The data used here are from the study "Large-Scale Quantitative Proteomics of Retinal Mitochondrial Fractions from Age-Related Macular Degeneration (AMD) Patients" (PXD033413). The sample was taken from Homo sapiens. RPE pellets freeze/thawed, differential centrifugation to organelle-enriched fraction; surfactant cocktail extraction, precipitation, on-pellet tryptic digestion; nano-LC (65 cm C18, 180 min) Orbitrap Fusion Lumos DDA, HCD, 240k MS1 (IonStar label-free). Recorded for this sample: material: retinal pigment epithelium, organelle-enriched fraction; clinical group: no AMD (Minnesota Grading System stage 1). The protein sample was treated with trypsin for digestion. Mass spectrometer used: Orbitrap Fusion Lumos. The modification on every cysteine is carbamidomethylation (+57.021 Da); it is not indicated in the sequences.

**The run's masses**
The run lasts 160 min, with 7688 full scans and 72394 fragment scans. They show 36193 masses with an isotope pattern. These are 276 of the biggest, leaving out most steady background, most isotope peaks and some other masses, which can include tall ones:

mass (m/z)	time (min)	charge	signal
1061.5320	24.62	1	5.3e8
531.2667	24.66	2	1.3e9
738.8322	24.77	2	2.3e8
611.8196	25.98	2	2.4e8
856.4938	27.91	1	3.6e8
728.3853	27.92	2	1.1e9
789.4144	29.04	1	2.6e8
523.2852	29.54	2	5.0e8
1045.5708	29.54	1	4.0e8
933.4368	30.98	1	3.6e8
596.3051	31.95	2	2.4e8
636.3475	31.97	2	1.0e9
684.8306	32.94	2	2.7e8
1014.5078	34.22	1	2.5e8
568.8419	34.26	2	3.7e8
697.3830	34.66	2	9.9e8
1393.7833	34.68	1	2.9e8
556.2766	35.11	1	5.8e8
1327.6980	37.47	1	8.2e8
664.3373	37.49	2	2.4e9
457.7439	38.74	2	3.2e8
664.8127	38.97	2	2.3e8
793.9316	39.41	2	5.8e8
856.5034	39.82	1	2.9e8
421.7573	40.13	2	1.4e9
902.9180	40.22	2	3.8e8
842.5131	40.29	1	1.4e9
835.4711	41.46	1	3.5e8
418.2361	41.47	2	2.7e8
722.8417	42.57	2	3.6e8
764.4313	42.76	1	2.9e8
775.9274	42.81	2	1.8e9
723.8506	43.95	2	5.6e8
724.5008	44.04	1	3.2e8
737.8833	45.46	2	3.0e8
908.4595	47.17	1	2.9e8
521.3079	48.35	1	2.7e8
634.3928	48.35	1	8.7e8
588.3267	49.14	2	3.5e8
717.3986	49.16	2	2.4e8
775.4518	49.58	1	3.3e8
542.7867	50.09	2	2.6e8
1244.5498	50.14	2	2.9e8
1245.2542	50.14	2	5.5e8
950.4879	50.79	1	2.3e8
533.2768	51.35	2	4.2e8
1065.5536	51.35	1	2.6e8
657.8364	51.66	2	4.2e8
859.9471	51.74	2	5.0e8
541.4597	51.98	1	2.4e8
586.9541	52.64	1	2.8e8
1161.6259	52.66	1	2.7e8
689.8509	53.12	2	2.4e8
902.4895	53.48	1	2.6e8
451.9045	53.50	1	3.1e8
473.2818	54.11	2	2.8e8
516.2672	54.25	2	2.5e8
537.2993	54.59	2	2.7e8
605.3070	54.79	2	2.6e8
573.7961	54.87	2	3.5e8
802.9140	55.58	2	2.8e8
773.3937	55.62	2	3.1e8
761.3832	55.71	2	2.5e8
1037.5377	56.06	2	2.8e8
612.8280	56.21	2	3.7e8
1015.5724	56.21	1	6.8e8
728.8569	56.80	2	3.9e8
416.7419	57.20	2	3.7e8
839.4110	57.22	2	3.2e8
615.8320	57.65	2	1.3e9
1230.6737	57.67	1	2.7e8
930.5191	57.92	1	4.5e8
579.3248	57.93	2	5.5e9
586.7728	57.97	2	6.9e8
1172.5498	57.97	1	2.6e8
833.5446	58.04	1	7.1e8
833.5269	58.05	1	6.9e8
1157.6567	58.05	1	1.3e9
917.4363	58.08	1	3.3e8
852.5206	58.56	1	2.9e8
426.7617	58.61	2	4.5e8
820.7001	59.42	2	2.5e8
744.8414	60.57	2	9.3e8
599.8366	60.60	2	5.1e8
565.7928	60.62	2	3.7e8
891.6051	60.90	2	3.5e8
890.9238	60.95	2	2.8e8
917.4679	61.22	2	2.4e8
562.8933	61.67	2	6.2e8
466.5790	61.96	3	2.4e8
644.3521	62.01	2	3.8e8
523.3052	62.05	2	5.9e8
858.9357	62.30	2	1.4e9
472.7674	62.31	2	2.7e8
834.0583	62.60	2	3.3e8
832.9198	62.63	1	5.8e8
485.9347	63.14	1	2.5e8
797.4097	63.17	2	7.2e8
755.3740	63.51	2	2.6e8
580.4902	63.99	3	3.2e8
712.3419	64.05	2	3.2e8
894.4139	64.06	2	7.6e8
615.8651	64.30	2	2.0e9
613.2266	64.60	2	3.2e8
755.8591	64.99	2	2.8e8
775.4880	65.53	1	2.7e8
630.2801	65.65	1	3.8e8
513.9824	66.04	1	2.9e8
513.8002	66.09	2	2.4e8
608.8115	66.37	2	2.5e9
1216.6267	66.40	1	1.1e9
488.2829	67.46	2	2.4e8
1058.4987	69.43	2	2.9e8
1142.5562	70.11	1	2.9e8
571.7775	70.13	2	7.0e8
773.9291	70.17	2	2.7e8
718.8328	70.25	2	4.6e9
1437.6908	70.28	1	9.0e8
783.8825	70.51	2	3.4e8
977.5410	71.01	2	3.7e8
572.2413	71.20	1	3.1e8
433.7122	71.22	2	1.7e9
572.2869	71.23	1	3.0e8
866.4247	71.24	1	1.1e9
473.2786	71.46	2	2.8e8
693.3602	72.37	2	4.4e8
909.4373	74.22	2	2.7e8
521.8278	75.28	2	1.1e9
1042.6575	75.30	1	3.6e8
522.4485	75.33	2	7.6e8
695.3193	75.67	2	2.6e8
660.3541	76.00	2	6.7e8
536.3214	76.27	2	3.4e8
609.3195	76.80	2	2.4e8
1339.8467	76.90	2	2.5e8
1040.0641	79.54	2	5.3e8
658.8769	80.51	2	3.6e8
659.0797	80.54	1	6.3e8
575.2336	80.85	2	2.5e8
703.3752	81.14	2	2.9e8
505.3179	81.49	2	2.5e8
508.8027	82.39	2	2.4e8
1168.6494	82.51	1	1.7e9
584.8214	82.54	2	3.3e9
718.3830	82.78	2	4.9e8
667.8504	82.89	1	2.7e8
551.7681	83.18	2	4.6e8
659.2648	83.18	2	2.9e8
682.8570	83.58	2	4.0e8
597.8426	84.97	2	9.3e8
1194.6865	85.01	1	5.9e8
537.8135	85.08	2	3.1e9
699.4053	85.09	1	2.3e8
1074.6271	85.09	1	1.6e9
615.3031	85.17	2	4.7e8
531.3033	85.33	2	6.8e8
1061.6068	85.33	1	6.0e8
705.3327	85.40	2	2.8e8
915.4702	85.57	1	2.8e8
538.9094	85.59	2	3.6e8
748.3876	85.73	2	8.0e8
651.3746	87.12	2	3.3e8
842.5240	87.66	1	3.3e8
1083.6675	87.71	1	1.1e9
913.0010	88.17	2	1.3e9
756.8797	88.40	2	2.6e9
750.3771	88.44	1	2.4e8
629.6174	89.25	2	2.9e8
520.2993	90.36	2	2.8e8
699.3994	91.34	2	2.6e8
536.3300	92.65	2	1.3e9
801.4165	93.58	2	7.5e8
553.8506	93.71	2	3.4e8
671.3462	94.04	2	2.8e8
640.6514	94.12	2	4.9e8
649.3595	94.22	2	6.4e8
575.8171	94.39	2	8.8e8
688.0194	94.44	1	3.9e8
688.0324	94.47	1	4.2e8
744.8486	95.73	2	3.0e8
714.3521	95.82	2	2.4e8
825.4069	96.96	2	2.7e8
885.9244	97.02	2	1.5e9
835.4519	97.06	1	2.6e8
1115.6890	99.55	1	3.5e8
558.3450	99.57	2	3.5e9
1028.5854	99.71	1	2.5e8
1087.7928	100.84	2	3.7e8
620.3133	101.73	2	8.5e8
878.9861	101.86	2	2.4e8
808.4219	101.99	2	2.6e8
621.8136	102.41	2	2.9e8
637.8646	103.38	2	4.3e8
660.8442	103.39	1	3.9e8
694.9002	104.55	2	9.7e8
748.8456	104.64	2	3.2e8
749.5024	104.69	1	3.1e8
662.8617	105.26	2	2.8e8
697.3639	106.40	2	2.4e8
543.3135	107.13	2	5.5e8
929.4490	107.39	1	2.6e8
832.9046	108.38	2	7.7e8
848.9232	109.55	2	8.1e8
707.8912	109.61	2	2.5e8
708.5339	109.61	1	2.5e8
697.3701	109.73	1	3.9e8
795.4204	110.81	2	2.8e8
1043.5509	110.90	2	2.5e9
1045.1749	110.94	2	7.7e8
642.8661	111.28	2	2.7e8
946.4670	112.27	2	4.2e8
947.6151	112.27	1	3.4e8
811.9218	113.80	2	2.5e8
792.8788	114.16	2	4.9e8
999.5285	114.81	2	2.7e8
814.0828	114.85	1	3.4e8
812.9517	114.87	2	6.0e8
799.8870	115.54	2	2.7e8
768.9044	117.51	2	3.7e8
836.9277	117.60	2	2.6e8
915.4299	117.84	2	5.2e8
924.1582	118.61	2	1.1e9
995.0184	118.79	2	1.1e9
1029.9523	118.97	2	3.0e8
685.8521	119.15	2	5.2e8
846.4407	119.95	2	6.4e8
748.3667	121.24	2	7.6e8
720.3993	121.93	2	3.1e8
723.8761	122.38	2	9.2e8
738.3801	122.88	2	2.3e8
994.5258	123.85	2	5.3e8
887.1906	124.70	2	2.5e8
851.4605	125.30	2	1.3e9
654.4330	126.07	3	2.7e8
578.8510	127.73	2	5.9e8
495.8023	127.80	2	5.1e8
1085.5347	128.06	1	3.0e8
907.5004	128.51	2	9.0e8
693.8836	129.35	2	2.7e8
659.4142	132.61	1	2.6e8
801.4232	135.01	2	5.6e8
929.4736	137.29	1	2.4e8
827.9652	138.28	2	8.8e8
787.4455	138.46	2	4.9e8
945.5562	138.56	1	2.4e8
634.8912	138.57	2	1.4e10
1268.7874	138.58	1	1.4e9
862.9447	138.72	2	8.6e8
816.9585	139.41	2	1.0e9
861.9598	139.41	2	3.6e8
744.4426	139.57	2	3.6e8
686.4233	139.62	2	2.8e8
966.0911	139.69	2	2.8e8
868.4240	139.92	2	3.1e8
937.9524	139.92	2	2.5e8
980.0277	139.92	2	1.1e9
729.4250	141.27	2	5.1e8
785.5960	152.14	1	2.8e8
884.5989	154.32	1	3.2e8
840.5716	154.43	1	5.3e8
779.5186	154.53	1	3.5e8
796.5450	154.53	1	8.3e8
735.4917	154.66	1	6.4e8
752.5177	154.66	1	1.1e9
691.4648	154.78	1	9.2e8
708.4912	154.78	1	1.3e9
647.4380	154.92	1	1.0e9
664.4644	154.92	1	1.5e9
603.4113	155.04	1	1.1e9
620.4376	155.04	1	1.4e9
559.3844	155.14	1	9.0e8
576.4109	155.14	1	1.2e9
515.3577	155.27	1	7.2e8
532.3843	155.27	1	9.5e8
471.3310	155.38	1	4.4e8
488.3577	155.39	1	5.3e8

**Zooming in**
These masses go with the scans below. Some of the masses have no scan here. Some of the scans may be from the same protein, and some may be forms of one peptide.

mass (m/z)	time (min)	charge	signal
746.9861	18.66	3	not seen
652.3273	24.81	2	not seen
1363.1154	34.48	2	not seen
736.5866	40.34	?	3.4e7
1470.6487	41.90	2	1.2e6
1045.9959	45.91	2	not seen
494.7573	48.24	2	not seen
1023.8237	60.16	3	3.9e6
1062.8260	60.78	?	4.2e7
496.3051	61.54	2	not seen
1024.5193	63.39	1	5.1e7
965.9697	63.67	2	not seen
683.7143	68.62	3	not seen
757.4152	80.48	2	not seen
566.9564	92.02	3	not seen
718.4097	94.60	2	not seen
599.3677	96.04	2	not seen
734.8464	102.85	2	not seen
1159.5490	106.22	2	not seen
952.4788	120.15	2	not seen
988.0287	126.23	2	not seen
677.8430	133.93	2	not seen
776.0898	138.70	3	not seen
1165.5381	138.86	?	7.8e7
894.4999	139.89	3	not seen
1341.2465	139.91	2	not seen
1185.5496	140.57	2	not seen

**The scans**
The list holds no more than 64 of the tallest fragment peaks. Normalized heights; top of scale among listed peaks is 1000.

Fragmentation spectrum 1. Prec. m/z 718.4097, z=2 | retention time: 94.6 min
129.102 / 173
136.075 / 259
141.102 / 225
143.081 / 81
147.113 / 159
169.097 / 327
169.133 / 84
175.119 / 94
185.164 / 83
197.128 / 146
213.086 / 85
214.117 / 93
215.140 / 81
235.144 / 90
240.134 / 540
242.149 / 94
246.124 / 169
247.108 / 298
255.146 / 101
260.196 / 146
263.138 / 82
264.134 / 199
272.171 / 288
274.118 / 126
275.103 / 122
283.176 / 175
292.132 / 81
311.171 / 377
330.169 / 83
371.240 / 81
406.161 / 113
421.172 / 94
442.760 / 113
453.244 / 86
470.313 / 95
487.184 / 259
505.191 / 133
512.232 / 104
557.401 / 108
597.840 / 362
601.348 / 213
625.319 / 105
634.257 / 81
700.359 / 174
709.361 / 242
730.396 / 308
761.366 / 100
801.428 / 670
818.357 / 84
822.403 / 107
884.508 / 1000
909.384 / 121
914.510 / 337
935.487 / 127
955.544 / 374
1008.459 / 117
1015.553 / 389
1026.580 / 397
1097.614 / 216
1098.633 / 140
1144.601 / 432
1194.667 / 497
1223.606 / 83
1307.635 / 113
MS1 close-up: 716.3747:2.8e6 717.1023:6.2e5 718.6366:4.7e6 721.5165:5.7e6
Match: AAVPAAAPDDLALLK, probability 99%
Source protein: Protein LYRIC (MTDH, Q86UE4)
Peak assignments: {"129.102": "y1-H2O", "143.081": "b2", "147.113": "y1", "214.117": "internal AAA", "240.134": "internal PAA", "242.149": "b3", "260.196": "y2", "311.171": "internal PAAA", "442.760": "y8++", "512.232": "internal PDDLA", "557.401": "y5", "597.840": "y12++", "625.319": "internal PDDLAL", "884.508": "y8", "955.544": "y9", "1026.580": "y10", "1097.614": "y11", "1194.667": "y12"}

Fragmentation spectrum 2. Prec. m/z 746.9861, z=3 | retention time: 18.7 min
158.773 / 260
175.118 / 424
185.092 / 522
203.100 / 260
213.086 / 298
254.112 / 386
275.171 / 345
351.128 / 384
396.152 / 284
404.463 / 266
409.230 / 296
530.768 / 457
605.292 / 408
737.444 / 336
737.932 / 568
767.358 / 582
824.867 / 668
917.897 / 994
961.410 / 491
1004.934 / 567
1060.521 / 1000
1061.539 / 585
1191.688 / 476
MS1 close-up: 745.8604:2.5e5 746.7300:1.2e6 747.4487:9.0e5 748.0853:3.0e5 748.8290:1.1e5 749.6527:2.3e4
Match: ETSSGEDQESEPKTESENQK, probability 90%
Source protein: Rab effector MyRIP (MYRIP, Q8NFW9)
Peak assignments: {"203.100": "a2", "213.086": "b2-H2O", "275.171": "y2", "530.768": "y9++", "605.292": "y5", "767.358": "y13++", "824.867": "y14++", "917.897": "y16++", "961.410": "y17++", "1004.934": "y18++", "1060.521": "y9"}

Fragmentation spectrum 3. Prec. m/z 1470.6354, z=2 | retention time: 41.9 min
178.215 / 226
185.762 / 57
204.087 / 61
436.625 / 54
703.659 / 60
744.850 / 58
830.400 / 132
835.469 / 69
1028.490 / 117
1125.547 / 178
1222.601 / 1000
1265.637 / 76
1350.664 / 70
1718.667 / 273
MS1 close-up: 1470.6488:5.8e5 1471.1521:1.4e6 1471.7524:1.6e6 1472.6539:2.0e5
Match: KWENEEEEEEEEQPPPTPVSGEEGR, probability 60%
Source protein: Voltage-gated hydrogen channel 1 (HVCN1, Q96D96), if the peptide is right
Peak assignments: {"830.400": "y8", "1028.490": "y10", "1125.547": "y11", "1222.601": "y12", "1350.664": "y13", "1718.667": "b13"}

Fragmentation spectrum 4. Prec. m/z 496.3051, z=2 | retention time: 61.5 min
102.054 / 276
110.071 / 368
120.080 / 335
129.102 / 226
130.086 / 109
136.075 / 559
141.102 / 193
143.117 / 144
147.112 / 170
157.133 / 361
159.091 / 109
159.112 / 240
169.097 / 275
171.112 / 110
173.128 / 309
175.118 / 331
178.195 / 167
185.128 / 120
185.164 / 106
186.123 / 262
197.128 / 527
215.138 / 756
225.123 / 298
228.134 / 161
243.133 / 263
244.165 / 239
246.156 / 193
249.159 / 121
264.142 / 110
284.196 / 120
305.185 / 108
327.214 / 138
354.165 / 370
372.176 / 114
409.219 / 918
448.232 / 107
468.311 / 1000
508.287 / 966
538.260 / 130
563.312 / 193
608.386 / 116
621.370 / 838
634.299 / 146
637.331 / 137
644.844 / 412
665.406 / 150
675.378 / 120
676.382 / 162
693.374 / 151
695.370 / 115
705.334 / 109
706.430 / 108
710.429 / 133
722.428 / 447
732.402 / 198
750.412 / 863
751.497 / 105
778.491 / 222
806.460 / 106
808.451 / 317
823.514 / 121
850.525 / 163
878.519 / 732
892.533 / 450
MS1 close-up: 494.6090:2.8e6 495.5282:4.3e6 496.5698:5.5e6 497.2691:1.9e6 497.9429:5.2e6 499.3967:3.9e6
Match: not identified
A peptide near this m/z would explain some peaks: ELELVYAR [z=2] - y1 175.118, b2 243.133, y2 246.156, b3 372.176, y3 409.219, y4 508.287, y5 621.370, y6 750.412

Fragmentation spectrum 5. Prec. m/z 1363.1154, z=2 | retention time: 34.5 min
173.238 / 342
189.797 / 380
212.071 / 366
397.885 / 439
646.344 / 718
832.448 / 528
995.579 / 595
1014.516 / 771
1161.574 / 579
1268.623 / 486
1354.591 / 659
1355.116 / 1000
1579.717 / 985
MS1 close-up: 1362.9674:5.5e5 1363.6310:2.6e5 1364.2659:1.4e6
Match: TESENQKESLSSEDNSQSVQEELK, probability 60%
Source protein: Rab effector MyRIP (MYRIP, Q8NFW9), if the peptide is right
Peak assignments: {"646.344": "y5", "832.448": "y7", "1161.574": "y10", "1354.591": "prec-NH3++", "1579.717": "y14"}

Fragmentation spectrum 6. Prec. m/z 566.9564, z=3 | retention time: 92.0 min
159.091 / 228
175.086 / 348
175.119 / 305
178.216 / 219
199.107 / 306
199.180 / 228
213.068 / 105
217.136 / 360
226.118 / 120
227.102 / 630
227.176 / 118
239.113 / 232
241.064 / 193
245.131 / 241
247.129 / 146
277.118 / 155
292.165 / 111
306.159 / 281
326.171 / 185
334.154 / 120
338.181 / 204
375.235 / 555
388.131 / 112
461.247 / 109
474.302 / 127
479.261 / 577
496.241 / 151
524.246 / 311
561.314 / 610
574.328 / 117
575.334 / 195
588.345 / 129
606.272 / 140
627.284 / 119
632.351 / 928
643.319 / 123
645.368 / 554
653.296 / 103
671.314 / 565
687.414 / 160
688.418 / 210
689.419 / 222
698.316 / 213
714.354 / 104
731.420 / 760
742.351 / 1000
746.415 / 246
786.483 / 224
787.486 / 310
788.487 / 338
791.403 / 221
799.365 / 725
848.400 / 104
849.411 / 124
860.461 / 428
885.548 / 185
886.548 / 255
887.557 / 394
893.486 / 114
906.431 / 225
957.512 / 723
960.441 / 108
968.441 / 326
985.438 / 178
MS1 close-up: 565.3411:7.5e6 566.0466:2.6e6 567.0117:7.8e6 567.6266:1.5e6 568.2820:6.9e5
Match: THVADFAPEVAWVTR, probability 99%
Source protein: Bifunctional glutamate/proline--tRNA ligase (EPRS1, P07814)
Peak assignments: {"159.091": "immonium W", "175.119": "y1", "199.107": "internal PE-CO", "227.102": "internal PE", "239.113": "b2", "326.171": "internal PEV", "338.181": "b3", "375.235": "y3", "479.261": "y8++", "524.246": "b5", "561.314": "y4", "632.351": "y5", "643.319": "a6", "671.314": "b6", "714.354": "a7", "731.420": "y6", "742.351": "b7", "860.461": "y7", "957.512": "y8", "968.441": "b9"}

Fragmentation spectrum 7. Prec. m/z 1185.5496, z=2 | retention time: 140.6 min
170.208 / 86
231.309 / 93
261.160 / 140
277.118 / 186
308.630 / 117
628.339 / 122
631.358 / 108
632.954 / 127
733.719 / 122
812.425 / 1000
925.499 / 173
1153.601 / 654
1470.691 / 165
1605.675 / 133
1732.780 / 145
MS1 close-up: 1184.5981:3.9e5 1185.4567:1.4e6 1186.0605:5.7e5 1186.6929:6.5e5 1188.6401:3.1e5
Match: FLFETDFSDDPMLPSPDQLR, probability 90%
Source protein: 1-phosphatidylinositol 4,5-bisphosphate phosphodiesterase epsilon-1 (PLCE1, Q9P212)
Peak assignments: {"261.160": "b2", "277.118": "internal FE", "628.339": "y5", "812.425": "y7", "925.499": "y8", "1153.601": "y10", "1470.691": "y13", "1732.780": "y15"}

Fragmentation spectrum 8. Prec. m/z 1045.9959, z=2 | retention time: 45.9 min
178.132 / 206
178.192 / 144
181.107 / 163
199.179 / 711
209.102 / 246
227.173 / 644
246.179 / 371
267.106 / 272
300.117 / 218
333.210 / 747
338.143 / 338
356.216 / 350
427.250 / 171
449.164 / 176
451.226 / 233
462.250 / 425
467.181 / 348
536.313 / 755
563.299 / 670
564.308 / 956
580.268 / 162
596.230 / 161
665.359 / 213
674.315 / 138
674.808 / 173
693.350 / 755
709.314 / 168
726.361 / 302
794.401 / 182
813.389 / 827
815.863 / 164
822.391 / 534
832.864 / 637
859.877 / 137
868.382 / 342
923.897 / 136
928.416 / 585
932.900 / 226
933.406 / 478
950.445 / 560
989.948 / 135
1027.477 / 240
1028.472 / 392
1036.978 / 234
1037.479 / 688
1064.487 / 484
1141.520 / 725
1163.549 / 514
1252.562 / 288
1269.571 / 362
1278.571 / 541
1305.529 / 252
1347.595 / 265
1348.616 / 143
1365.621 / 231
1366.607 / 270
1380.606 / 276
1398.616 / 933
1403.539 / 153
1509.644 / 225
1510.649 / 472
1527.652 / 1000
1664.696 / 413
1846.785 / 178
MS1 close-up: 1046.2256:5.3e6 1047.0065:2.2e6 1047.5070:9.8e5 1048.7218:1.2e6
Match: LLEAHEEQNVDSYTESVK, probability 99%
Source protein: Alpha-soluble NSF attachment protein (NAPA, P54920)
Peak assignments: {"181.107": "internal AH-CO", "199.179": "a2", "209.102": "internal AH", "227.173": "b2", "246.179": "y2", "267.106": "internal HE", "333.210": "y3", "338.143": "internal EAH", "356.216": "b3", "427.250": "b4", "451.226": "internal LEAH", "462.250": "y4", "467.181": "internal EAHE", "536.313": "a5", "563.299": "y5", "564.308": "b5", "674.315": "b12-H2O++", "693.350": "b6", "726.361": "y6", "794.401": "a7", "813.389": "y7", "822.391": "b7", "832.864": "y14++", "859.877": "y15-NH3++", "868.382": "y15++", "923.897": "y16-H2O++", "928.416": "y8", "932.900": "y16++", "933.406": "b8-NH3", "950.445": "b8", "1027.477": "y9", "1036.978": "prec-H2O++", "1037.479": "prec-NH3++", "1064.487": "b9", "1141.520": "y10", "1163.549": "b10", "1252.562": "y11-NH3", "1269.571": "y11", "1278.571": "b11", "1347.595": "b12-H2O", "1365.621": "b12", "1380.606": "y12-H2O", "1398.616": "y12", "1509.644": "y13-H2O", "1510.649": "y13-NH3", "1527.652": "y13", "1664.696": "y14", "1846.785": "y16-H2O"}

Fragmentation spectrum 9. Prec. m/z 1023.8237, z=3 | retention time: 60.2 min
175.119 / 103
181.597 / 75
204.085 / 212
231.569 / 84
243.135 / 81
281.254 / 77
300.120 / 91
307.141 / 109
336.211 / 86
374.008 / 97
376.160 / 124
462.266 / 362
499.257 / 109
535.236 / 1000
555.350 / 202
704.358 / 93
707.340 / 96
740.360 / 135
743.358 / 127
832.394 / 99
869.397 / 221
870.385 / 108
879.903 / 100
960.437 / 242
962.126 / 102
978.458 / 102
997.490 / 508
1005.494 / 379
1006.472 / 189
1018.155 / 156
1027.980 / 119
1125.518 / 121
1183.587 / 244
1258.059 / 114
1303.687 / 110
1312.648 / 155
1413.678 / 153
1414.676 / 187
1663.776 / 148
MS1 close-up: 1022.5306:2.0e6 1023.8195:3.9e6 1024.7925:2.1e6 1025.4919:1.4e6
Match: KLLEAHEEQNVDSYTESVKEYDSISR, probability 90%
Source protein: Alpha-soluble NSF attachment protein (NAPA, P54920)
Peak assignments: {"175.119": "y1", "243.135": "internal LE", "462.266": "y4", "499.257": "y8++", "555.350": "b5", "707.340": "y12++", "740.360": "y6", "832.394": "y14++", "869.397": "y7", "978.458": "b17-H2O++", "997.490": "y8", "1018.155": "prec-NH3+++", "1027.980": "b18-H2O++", "1183.587": "y10", "1258.059": "y21++", "1312.648": "y11", "1413.678": "y12", "1414.676": "y12 13C", "1663.776": "y14"}

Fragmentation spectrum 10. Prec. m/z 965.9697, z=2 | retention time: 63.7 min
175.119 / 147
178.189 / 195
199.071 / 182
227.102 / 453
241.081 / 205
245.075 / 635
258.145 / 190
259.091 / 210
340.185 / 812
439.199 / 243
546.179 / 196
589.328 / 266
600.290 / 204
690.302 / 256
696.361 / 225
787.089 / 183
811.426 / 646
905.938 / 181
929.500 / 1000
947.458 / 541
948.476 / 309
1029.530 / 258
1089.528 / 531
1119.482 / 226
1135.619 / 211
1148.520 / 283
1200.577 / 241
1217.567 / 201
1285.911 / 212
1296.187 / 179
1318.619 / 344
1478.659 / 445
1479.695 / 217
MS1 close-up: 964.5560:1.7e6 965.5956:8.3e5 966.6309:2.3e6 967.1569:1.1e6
Match: LPEICTQCPGSVQNLSK, probability 90%
Source protein: All-trans retinoic acid-induced differentiation factor (ATRAID, Q6UW56)
Peak assignments: {"340.185": "b3", "589.328": "y5", "600.290": "y11-H2O++", "929.500": "y9", "1089.528": "y10", "1318.619": "y12", "1478.659": "y13"}

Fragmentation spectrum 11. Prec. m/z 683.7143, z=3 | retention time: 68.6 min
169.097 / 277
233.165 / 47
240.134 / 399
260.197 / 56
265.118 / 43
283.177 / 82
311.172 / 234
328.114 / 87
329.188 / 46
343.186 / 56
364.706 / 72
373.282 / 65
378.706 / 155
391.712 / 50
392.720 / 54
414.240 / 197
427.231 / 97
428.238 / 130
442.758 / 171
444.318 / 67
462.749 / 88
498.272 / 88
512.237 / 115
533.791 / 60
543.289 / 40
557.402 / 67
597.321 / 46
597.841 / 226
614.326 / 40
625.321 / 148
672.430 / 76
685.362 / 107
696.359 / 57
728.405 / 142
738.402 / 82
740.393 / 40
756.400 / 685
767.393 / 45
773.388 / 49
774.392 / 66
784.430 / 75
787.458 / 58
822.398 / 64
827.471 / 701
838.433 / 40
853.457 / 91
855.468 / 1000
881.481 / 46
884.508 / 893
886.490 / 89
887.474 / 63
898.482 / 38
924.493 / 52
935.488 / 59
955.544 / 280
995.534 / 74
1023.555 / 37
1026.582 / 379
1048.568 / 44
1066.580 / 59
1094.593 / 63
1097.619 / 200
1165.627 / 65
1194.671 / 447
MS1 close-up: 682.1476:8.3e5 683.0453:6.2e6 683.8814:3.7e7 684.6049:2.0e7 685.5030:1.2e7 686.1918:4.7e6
Relative to scan 1, this peptide measures about 613.32 Da heavier. Shared peaks include that scan's y5, y8, y8++, y9, y10, y11, y12 and y12++. Moved by the same mass: scan 1's b2 to 756.400 (b7 here), b3 to 855.468 (b8 here).
Match: KREEAAAVPAAAPDDLALLK, probability 99%
Source protein: Protein LYRIC (MTDH, Q86UE4)
Peak assignments: {"169.097": "internal PA", "240.134": "internal PAA", "260.197": "y2", "311.172": "internal PAAA", "328.114": "internal PDD", "343.186": "b6++", "373.282": "y3", "378.706": "b7++", "428.238": "b8++", "442.758": "y8++", "444.318": "y4", "512.237": "internal PDDLA", "543.289": "b4", "557.402": "y5", "597.841": "y12++", "614.326": "b5", "625.321": "internal PDDLAL", "672.430": "y6", "685.362": "b6", "728.405": "a7", "756.400": "b7", "787.458": "y7", "827.471": "a8", "855.468": "b8", "884.508": "y8", "935.488": "b9-NH3", "955.544": "y9", "1023.555": "b10", "1026.582": "y10", "1094.593": "b11", "1097.619": "y11", "1165.627": "b12", "1194.671": "y12"}

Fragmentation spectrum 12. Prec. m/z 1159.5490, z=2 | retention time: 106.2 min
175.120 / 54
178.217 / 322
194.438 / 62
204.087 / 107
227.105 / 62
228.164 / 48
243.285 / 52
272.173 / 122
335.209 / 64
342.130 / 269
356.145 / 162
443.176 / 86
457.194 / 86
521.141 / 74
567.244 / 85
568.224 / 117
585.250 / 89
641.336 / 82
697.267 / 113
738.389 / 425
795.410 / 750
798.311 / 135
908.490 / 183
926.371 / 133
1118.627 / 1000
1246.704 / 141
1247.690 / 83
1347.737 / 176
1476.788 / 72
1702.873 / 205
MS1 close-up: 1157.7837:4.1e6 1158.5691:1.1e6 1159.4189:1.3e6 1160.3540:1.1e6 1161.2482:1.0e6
Match: (ac)-MTPEDPEETQPLLGPPGGSAPR, probability 99%
Source protein: Solute carrier family 2, facilitated glucose transporter member 8 (SLC2A8, Q9NY64)
Peak assignments: {"175.120": "y1", "227.105": "internal PE", "272.173": "y2", "342.130": "internal PED", "356.145": "internal PEE", "443.176": "internal TPED", "457.194": "internal PEET", "568.224": "internal PEDPE", "585.250": "internal PEETQ", "641.336": "y7", "697.267": "internal PEDPEE", "738.389": "y8", "795.410": "y9", "908.490": "y10", "1118.627": "y12", "1246.704": "y13", "1347.737": "y14", "1476.788": "y15", "1702.873": "y17"}

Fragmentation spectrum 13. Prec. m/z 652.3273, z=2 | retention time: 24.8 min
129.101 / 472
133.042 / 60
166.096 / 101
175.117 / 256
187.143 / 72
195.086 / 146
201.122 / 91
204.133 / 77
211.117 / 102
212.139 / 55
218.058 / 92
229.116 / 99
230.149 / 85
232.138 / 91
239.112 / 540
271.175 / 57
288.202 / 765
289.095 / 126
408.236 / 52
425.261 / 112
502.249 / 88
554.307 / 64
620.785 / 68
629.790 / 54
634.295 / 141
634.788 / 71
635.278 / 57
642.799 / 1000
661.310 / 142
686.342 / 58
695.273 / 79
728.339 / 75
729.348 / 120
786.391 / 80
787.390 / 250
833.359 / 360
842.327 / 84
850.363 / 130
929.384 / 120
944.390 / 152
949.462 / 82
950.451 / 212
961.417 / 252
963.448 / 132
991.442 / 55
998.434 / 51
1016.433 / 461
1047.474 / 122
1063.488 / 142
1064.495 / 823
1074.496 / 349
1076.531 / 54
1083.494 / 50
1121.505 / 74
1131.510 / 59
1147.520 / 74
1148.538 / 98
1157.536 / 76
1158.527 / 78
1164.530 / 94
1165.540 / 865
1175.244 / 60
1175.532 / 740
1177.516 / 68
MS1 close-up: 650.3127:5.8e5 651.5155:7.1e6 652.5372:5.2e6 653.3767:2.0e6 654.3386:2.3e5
Match: KTIQGDEEDLR, probability 99%
Source protein: Alpha-soluble NSF attachment protein (NAPA, P54920)
Peak assignments: {"175.117": "y1", "212.139": "b2-H2O", "230.149": "b2", "271.175": "y2-NH3", "288.202": "y2", "661.310": "y5", "833.359": "y7", "944.390": "y8-NH3", "961.417": "y8", "998.434": "b9-H2O", "1016.433": "b9", "1074.496": "y9", "1157.536": "y10-H2O", "1158.527": "y10-NH3", "1175.532": "y10"}
Looks chimeric with: HTNYTMEHIR [z=2] - b2 239.112, y3 425.261, y6 786.391, y8 1063.488, y9 1164.530

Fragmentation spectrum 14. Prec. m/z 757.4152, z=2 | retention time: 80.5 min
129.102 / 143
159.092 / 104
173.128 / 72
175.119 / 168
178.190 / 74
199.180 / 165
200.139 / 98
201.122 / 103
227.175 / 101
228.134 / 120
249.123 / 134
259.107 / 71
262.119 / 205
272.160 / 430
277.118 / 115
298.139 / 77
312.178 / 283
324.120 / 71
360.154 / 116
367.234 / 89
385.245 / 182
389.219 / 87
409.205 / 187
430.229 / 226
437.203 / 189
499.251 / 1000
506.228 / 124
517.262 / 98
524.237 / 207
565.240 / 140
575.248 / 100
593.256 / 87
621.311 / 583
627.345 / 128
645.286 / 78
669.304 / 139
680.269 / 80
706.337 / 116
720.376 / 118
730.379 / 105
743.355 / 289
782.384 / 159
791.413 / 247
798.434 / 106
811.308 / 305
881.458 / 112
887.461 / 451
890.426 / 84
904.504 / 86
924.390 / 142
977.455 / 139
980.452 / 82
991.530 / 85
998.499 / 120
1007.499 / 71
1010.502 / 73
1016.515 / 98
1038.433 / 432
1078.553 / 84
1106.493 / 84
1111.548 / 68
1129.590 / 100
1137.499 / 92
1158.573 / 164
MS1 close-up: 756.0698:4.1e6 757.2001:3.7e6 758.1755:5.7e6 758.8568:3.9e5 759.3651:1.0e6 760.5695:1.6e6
Match: SALLLEPYKPPSAQ, probability 90%
Source protein: ATPase GET3 (GET3, O43681)
Peak assignments: {"272.160": "b3", "367.234": "b4-H2O", "385.245": "b4", "389.219": "internal PYK", "499.251": "y5", "627.345": "y6", "887.461": "y8", "998.499": "y9-H2O", "1016.515": "y9", "1129.590": "y10"}

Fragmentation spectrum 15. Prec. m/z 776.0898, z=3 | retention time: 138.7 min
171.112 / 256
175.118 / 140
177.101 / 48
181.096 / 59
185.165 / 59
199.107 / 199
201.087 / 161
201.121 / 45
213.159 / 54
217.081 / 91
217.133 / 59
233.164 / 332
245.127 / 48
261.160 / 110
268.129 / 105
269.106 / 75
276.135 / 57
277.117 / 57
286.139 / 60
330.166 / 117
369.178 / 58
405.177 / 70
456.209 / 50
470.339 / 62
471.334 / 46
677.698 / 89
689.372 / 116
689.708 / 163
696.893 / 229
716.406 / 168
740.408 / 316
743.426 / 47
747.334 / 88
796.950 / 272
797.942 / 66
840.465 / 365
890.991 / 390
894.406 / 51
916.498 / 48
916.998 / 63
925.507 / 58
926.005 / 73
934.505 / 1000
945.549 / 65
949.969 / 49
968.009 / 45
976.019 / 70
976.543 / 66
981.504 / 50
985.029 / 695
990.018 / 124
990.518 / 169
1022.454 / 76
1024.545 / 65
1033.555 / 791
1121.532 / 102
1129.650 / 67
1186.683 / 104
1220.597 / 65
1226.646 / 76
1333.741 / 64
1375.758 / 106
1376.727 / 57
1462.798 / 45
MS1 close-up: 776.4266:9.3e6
Match: LFPTSTSLSPFYLRPPSFLR, probability 90%
Source protein: Alpha-crystallin B chain (CRYAB, P02511)
Peak assignments: {"171.112": "internal PT-CO", "175.118": "y1", "181.096": "internal PT-H2O", "199.107": "internal PT", "201.121": "internal SL", "217.133": "internal FP-CO", "233.164": "a2", "245.127": "internal FP", "261.160": "b2", "268.129": "internal PTS-H2O", "286.139": "internal PTS", "689.372": "y18+++", "689.708": "y18+++ 13C", "696.893": "y11++", "716.406": "y6", "740.408": "y12++", "796.950": "y13++", "840.465": "y14++", "890.991": "y15++", "925.507": "y16-H2O++", "926.005": "y16-H2O++ 13C", "976.019": "y17-H2O++", "985.029": "y17++", "1024.545": "y18-H2O++", "1033.555": "y18++", "1375.758": "y11-NH3"}

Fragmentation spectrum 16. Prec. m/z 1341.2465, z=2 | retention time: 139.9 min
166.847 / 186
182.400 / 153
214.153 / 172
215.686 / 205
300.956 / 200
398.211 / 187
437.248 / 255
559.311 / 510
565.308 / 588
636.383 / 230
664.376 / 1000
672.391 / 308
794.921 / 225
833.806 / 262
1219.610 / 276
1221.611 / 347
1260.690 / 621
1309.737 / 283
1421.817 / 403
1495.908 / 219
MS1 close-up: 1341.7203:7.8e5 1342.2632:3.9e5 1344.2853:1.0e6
Match: SLVHAGVPASYLLIPAASYVLPEVSK, probability 60%
Source protein: Translation initiation factor eIF2B subunit delta (EIF2B4, Q9UI10), if the peptide is right
Peak assignments: {"437.248": "b4", "559.311": "y5", "565.308": "b6", "636.383": "a7", "664.376": "b7", "672.391": "y6", "1260.690": "y12", "1421.817": "b14"}

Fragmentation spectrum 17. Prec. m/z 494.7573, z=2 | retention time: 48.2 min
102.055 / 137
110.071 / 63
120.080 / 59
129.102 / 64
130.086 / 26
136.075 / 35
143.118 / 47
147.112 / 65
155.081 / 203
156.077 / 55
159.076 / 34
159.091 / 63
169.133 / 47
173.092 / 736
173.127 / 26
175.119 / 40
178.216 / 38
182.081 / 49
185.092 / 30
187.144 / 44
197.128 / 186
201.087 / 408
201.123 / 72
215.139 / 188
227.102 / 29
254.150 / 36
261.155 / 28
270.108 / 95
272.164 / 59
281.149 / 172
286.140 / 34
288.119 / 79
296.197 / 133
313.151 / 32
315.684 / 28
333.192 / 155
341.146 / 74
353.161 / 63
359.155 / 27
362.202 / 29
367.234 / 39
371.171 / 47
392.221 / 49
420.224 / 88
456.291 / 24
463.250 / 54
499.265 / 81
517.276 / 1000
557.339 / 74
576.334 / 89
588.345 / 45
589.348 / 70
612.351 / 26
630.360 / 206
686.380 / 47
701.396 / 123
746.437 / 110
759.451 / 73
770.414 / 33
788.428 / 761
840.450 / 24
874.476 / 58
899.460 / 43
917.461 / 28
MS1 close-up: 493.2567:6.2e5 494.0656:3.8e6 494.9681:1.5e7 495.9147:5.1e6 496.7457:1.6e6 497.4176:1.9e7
Match: AESALPSWK, probability 99%
Source protein: Rab effector MyRIP (MYRIP, Q8NFW9)
Peak assignments: {"102.055": "immonium E", "129.102": "y1-H2O", "130.086": "y1-NH3", "147.112": "y1", "159.076": "internal SA", "159.091": "immonium W", "173.092": "a2", "185.092": "internal PS", "201.087": "b2", "270.108": "b3-H2O", "288.119": "b3", "315.684": "y5++", "333.192": "y2", "341.146": "b4-H2O", "353.161": "internal PSW-H2O", "359.155": "b4", "371.171": "internal PSW", "420.224": "y3", "499.265": "y4-H2O", "517.276": "y4", "612.351": "y5-H2O", "630.360": "y5", "701.396": "y6", "770.414": "y7-H2O", "788.428": "y7", "899.460": "y8-H2O", "917.461": "y8"}

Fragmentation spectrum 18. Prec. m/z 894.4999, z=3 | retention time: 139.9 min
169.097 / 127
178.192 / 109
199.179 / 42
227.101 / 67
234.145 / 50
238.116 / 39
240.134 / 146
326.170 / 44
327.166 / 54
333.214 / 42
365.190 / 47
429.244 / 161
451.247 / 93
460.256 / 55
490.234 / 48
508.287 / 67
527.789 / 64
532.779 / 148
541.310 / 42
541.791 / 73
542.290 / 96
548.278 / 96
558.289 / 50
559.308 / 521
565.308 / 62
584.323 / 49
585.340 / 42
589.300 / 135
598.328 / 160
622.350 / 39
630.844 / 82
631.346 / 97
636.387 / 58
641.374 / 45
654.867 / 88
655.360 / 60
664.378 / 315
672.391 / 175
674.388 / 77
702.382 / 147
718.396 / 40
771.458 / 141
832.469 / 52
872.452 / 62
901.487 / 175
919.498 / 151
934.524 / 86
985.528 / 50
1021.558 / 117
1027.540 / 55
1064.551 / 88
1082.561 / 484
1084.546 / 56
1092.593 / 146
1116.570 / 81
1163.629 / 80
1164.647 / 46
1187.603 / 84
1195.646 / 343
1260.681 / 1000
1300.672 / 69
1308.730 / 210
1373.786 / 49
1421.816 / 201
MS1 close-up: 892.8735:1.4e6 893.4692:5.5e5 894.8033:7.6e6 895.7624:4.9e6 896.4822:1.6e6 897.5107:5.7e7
Match: SLVHAGVPASYLLIPAASYVLPEVSK, probability 99%
Source protein: Translation initiation factor eIF2B subunit delta (EIF2B4, Q9UI10)
Peak assignments: {"169.097": "internal PA", "227.101": "internal PE", "234.145": "y2", "240.134": "internal PAA", "326.170": "internal PEV", "327.166": "internal PAAS", "333.214": "y3", "365.190": "internal VHAG", "451.247": "b10-H2O++", "460.256": "b10++", "508.287": "b5", "532.779": "b11-H2O++", "559.308": "y5", "565.308": "b6", "589.300": "internal PAASYV", "598.328": "b12++", "630.844": "y12++", "631.346": "y12++ 13C", "636.387": "a7", "654.867": "b13++", "655.360": "y6-NH3", "664.378": "b7", "672.391": "y6", "771.458": "y7", "832.469": "b9", "901.487": "b10-H2O", "919.498": "b10", "934.524": "y8", "1021.558": "y9", "1064.551": "b11-H2O", "1082.561": "b11", "1092.593": "y10", "1163.629": "y11", "1195.646": "b12", "1260.681": "y12", "1308.730": "b13", "1421.816": "b14"}

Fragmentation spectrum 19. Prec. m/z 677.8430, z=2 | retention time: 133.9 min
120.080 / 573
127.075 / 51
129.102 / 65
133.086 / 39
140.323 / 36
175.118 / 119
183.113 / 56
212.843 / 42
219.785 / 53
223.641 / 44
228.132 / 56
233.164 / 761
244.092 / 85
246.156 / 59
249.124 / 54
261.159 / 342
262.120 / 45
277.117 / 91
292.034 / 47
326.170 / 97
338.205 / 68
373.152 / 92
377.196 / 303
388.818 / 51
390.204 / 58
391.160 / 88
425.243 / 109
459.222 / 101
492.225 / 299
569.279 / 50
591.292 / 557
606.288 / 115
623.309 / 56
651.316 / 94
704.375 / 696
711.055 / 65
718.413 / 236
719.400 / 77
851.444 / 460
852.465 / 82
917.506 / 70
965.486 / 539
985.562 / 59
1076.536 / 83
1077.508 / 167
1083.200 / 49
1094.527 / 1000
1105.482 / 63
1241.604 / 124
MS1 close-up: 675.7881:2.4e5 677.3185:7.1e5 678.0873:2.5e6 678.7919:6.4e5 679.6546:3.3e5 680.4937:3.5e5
Match: LFENFLVDMAR, probability 99%
Source protein: Inositol 1,4,5-trisphosphate-gated calcium channel ITPR2 (ITPR2, Q14571)
Peak assignments: {"120.080": "immonium F", "175.118": "y1", "233.164": "a2", "244.092": "internal EN", "246.156": "y2", "249.124": "internal FE-CO", "261.159": "b2", "262.120": "internal NF", "277.117": "internal FE", "373.152": "internal FEN-H2O", "377.196": "y3", "390.204": "b3", "391.160": "internal FEN", "492.225": "y4", "591.292": "y5", "651.316": "b5", "704.375": "y6", "851.444": "y7", "965.486": "y8", "1077.508": "y9-NH3", "1094.527": "y9", "1241.604": "y10"}

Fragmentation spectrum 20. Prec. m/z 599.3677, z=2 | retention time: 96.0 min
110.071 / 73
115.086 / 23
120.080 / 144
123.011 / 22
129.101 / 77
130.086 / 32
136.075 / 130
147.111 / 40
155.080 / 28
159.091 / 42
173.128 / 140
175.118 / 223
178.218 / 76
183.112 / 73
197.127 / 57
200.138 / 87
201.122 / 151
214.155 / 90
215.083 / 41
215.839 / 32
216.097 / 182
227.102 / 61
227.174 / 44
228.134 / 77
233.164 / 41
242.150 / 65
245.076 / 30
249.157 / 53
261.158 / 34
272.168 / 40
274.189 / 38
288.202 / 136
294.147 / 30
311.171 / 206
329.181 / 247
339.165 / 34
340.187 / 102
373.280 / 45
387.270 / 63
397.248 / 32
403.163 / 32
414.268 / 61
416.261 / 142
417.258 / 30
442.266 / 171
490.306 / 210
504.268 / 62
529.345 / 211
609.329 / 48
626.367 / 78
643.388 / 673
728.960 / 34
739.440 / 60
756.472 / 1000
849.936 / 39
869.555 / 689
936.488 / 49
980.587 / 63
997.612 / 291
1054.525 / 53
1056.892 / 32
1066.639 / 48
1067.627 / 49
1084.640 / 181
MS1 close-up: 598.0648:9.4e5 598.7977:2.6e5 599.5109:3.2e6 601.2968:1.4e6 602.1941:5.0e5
Match: LSQLLNLQLR, probability 99%
Source protein: Sortilin-related receptor (SORL1, Q92673)
Peak assignments: {"173.128": "a2", "175.118": "y1", "183.112": "b2-H2O", "200.138": "internal LN-CO", "201.122": "b2", "214.155": "internal QL-CO", "216.097": "internal SQ", "227.174": "internal LL", "228.134": "internal LN", "242.150": "internal QL", "288.202": "y2", "311.171": "b3-H2O", "329.181": "b3", "414.268": "a4", "416.261": "y3", "442.266": "b4", "529.345": "y4", "626.367": "y5-NH3", "643.388": "y5", "739.440": "y6-NH3", "756.472": "y6", "869.555": "y7", "980.587": "y8-NH3", "997.612": "y8", "1066.639": "y9-H2O", "1067.627": "y9-NH3", "1084.640": "y9"}

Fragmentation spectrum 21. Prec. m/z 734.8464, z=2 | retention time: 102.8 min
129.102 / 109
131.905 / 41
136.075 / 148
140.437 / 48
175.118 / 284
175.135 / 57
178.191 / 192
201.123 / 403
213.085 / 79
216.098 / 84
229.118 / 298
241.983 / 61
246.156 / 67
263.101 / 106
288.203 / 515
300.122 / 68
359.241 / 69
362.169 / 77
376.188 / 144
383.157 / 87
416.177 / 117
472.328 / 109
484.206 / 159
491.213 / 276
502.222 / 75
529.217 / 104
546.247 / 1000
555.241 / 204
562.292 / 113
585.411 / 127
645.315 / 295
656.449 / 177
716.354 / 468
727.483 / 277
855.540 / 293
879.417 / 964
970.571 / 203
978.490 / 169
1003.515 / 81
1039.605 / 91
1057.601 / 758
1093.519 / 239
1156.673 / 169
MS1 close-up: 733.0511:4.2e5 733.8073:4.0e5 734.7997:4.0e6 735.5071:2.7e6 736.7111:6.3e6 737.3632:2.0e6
Match: DLFDVYAVPCNR, probability 99%
Source protein: 1-phosphatidylinositol 4,5-bisphosphate phosphodiesterase epsilon-1 (PLCE1, Q9P212)
Peak assignments: {"136.075": "immonium Y", "175.118": "y1", "201.123": "a2", "229.118": "b2", "263.101": "internal FD", "362.169": "internal FDV", "376.188": "b3", "491.213": "b4", "529.217": "y4-NH3", "546.247": "y4", "645.315": "y5", "716.354": "y6", "879.417": "y7", "978.490": "y8", "1093.519": "y9"}

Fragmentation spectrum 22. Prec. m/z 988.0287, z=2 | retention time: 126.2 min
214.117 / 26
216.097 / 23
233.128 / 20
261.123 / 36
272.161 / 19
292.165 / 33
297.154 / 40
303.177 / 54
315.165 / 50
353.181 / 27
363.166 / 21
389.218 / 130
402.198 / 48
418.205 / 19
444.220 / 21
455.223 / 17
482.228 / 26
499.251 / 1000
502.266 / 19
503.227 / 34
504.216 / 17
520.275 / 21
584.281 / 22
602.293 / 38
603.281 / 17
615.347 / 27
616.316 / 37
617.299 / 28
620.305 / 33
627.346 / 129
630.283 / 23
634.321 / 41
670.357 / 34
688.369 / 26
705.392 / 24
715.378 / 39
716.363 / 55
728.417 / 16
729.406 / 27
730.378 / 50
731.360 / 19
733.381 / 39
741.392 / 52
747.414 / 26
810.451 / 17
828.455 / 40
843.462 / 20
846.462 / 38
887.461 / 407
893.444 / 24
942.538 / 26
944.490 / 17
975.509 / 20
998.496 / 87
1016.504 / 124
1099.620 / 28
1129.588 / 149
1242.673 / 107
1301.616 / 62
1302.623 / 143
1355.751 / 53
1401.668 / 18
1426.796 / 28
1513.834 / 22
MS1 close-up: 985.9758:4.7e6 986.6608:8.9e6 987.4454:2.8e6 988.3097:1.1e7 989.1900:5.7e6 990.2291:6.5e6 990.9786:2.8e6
Relative to scan 14, this peptide measures about 461.23 Da heavier. Recurring here: scan 14's y5, y6, y8, y9 and y10. Shifted by that mass: that scan's b3 to 733.381 (b7 here), b4 to 846.462 (b8 here).
Match: VNTFSALLLEPYKPPSAQ, probability 99%
Source protein: ATPase GET3 (GET3, O43681)
Peak assignments: {"214.117": "b2", "216.097": "internal NT", "233.128": "internal PY-CO", "261.123": "internal PY", "272.161": "internal SAL", "292.165": "internal YK", "297.154": "b3-H2O", "315.165": "b3", "353.181": "internal PPSA", "363.166": "internal NTF", "389.218": "internal PYK", "402.198": "y4", "444.220": "b4-H2O", "482.228": "y5-NH3", "499.251": "y5", "602.293": "b6-H2O", "603.281": "b6-NH3", "620.305": "b6", "627.346": "y6", "670.357": "internal PYKPPS", "705.392": "y13-NH3++", "715.378": "b7-H2O", "716.363": "b7-NH3", "733.381": "b7", "828.455": "b8-H2O", "846.462": "b8", "887.461": "y8", "942.538": "b9-NH3", "998.496": "y9-H2O", "1016.504": "y9", "1129.588": "y10", "1242.673": "y11", "1355.751": "y12", "1426.796": "y13", "1513.834": "y14"}

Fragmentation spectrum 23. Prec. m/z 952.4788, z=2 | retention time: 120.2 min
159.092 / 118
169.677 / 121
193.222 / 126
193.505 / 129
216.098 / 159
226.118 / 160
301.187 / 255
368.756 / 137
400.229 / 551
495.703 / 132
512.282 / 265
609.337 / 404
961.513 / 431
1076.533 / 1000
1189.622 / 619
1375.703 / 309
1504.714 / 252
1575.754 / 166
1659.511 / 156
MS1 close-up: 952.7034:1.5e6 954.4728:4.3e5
Match: TGGIAEWLN(deam)GLEYVPQR, probability 90%
Source protein: Sestrin-3 (SESN3, P58005)
Peak assignments: {"159.092": "immonium W", "216.098": "b3", "226.118": "internal PQ", "400.229": "y3", "961.513": "y8", "1076.533": "y9", "1189.622": "y10", "1375.703": "y11", "1504.714": "b14", "1575.754": "y13"}

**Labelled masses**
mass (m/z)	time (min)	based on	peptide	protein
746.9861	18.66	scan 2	ETSSGEDQESEPKTESENQK	MYRIP
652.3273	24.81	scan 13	KTIQGDEEDLR	NAPA
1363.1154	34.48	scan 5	TESENQKESLSSEDNSQSVQEELK (uncertain)	MYRIP, if the peptide is right
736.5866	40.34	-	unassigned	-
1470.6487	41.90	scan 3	KWENEEEEEEEEQPPPTPVSGEEGR (uncertain)	HVCN1, if the peptide is right
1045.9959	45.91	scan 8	LLEAHEEQNVDSYTESVK	NAPA
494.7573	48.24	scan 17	AESALPSWK	MYRIP
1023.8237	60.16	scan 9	KLLEAHEEQNVDSYTESVKEYDSISR	NAPA
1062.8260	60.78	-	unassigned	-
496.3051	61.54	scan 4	unassigned	-
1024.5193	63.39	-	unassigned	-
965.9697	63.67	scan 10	LPEICTQCPGSVQNLSK	ATRAID
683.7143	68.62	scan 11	KREEAAAVPAAAPDDLALLK	MTDH
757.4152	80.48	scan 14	SALLLEPYKPPSAQ	GET3
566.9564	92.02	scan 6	THVADFAPEVAWVTR	EPRS1
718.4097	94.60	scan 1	AAVPAAAPDDLALLK	MTDH
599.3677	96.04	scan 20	LSQLLNLQLR	SORL1
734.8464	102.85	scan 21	DLFDVYAVPCNR	PLCE1
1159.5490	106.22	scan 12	(ac)-MTPEDPEETQPLLGPPGGSAPR	SLC2A8
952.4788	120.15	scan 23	TGGIAEWLN(deam)GLEYVPQR	SESN3
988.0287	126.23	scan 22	VNTFSALLLEPYKPPSAQ	GET3
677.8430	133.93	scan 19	LFENFLVDMAR	ITPR2
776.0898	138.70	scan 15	LFPTSTSLSPFYLRPPSFLR	CRYAB
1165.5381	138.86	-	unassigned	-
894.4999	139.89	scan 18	SLVHAGVPASYLLIPAASYVLPEVSK	EIF2B4
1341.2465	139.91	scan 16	SLVHAGVPASYLLIPAASYVLPEVSK (uncertain)	EIF2B4, if the peptide is right
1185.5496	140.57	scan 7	FLFETDFSDDPMLPSPDQLR	PLCE1

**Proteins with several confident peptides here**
- Scans 1 and 11: 2 peptides of Protein LYRIC (MTDH, Q86UE4). These scans cover residues 88-107 of its 582 residues.
- Scans 2 and 17: 2 peptides of Rab effector MyRIP (MYRIP, Q8NFW9). These scans cover residues 326-334 and 598-617 of its 859 residues. Scan 5 may belong here too.
- Scans 7 and 21: 2 peptides of 1-phosphatidylinositol 4,5-bisphosphate phosphodiesterase epsilon-1 (PLCE1, Q9P212). These scans cover residues 1235-1246 and 1513-1532 of its 2302 residues.
- Scans 8, 9 and 13: 3 peptides of Alpha-soluble NSF attachment protein (NAPA, P54920). These scans cover residues 246-271 and 285-295 of its 295 residues.
- Scans 14 and 22: 2 peptides of ATPase GET3 (GET3, O43681). These scans cover residues 331-348 of its 348 residues.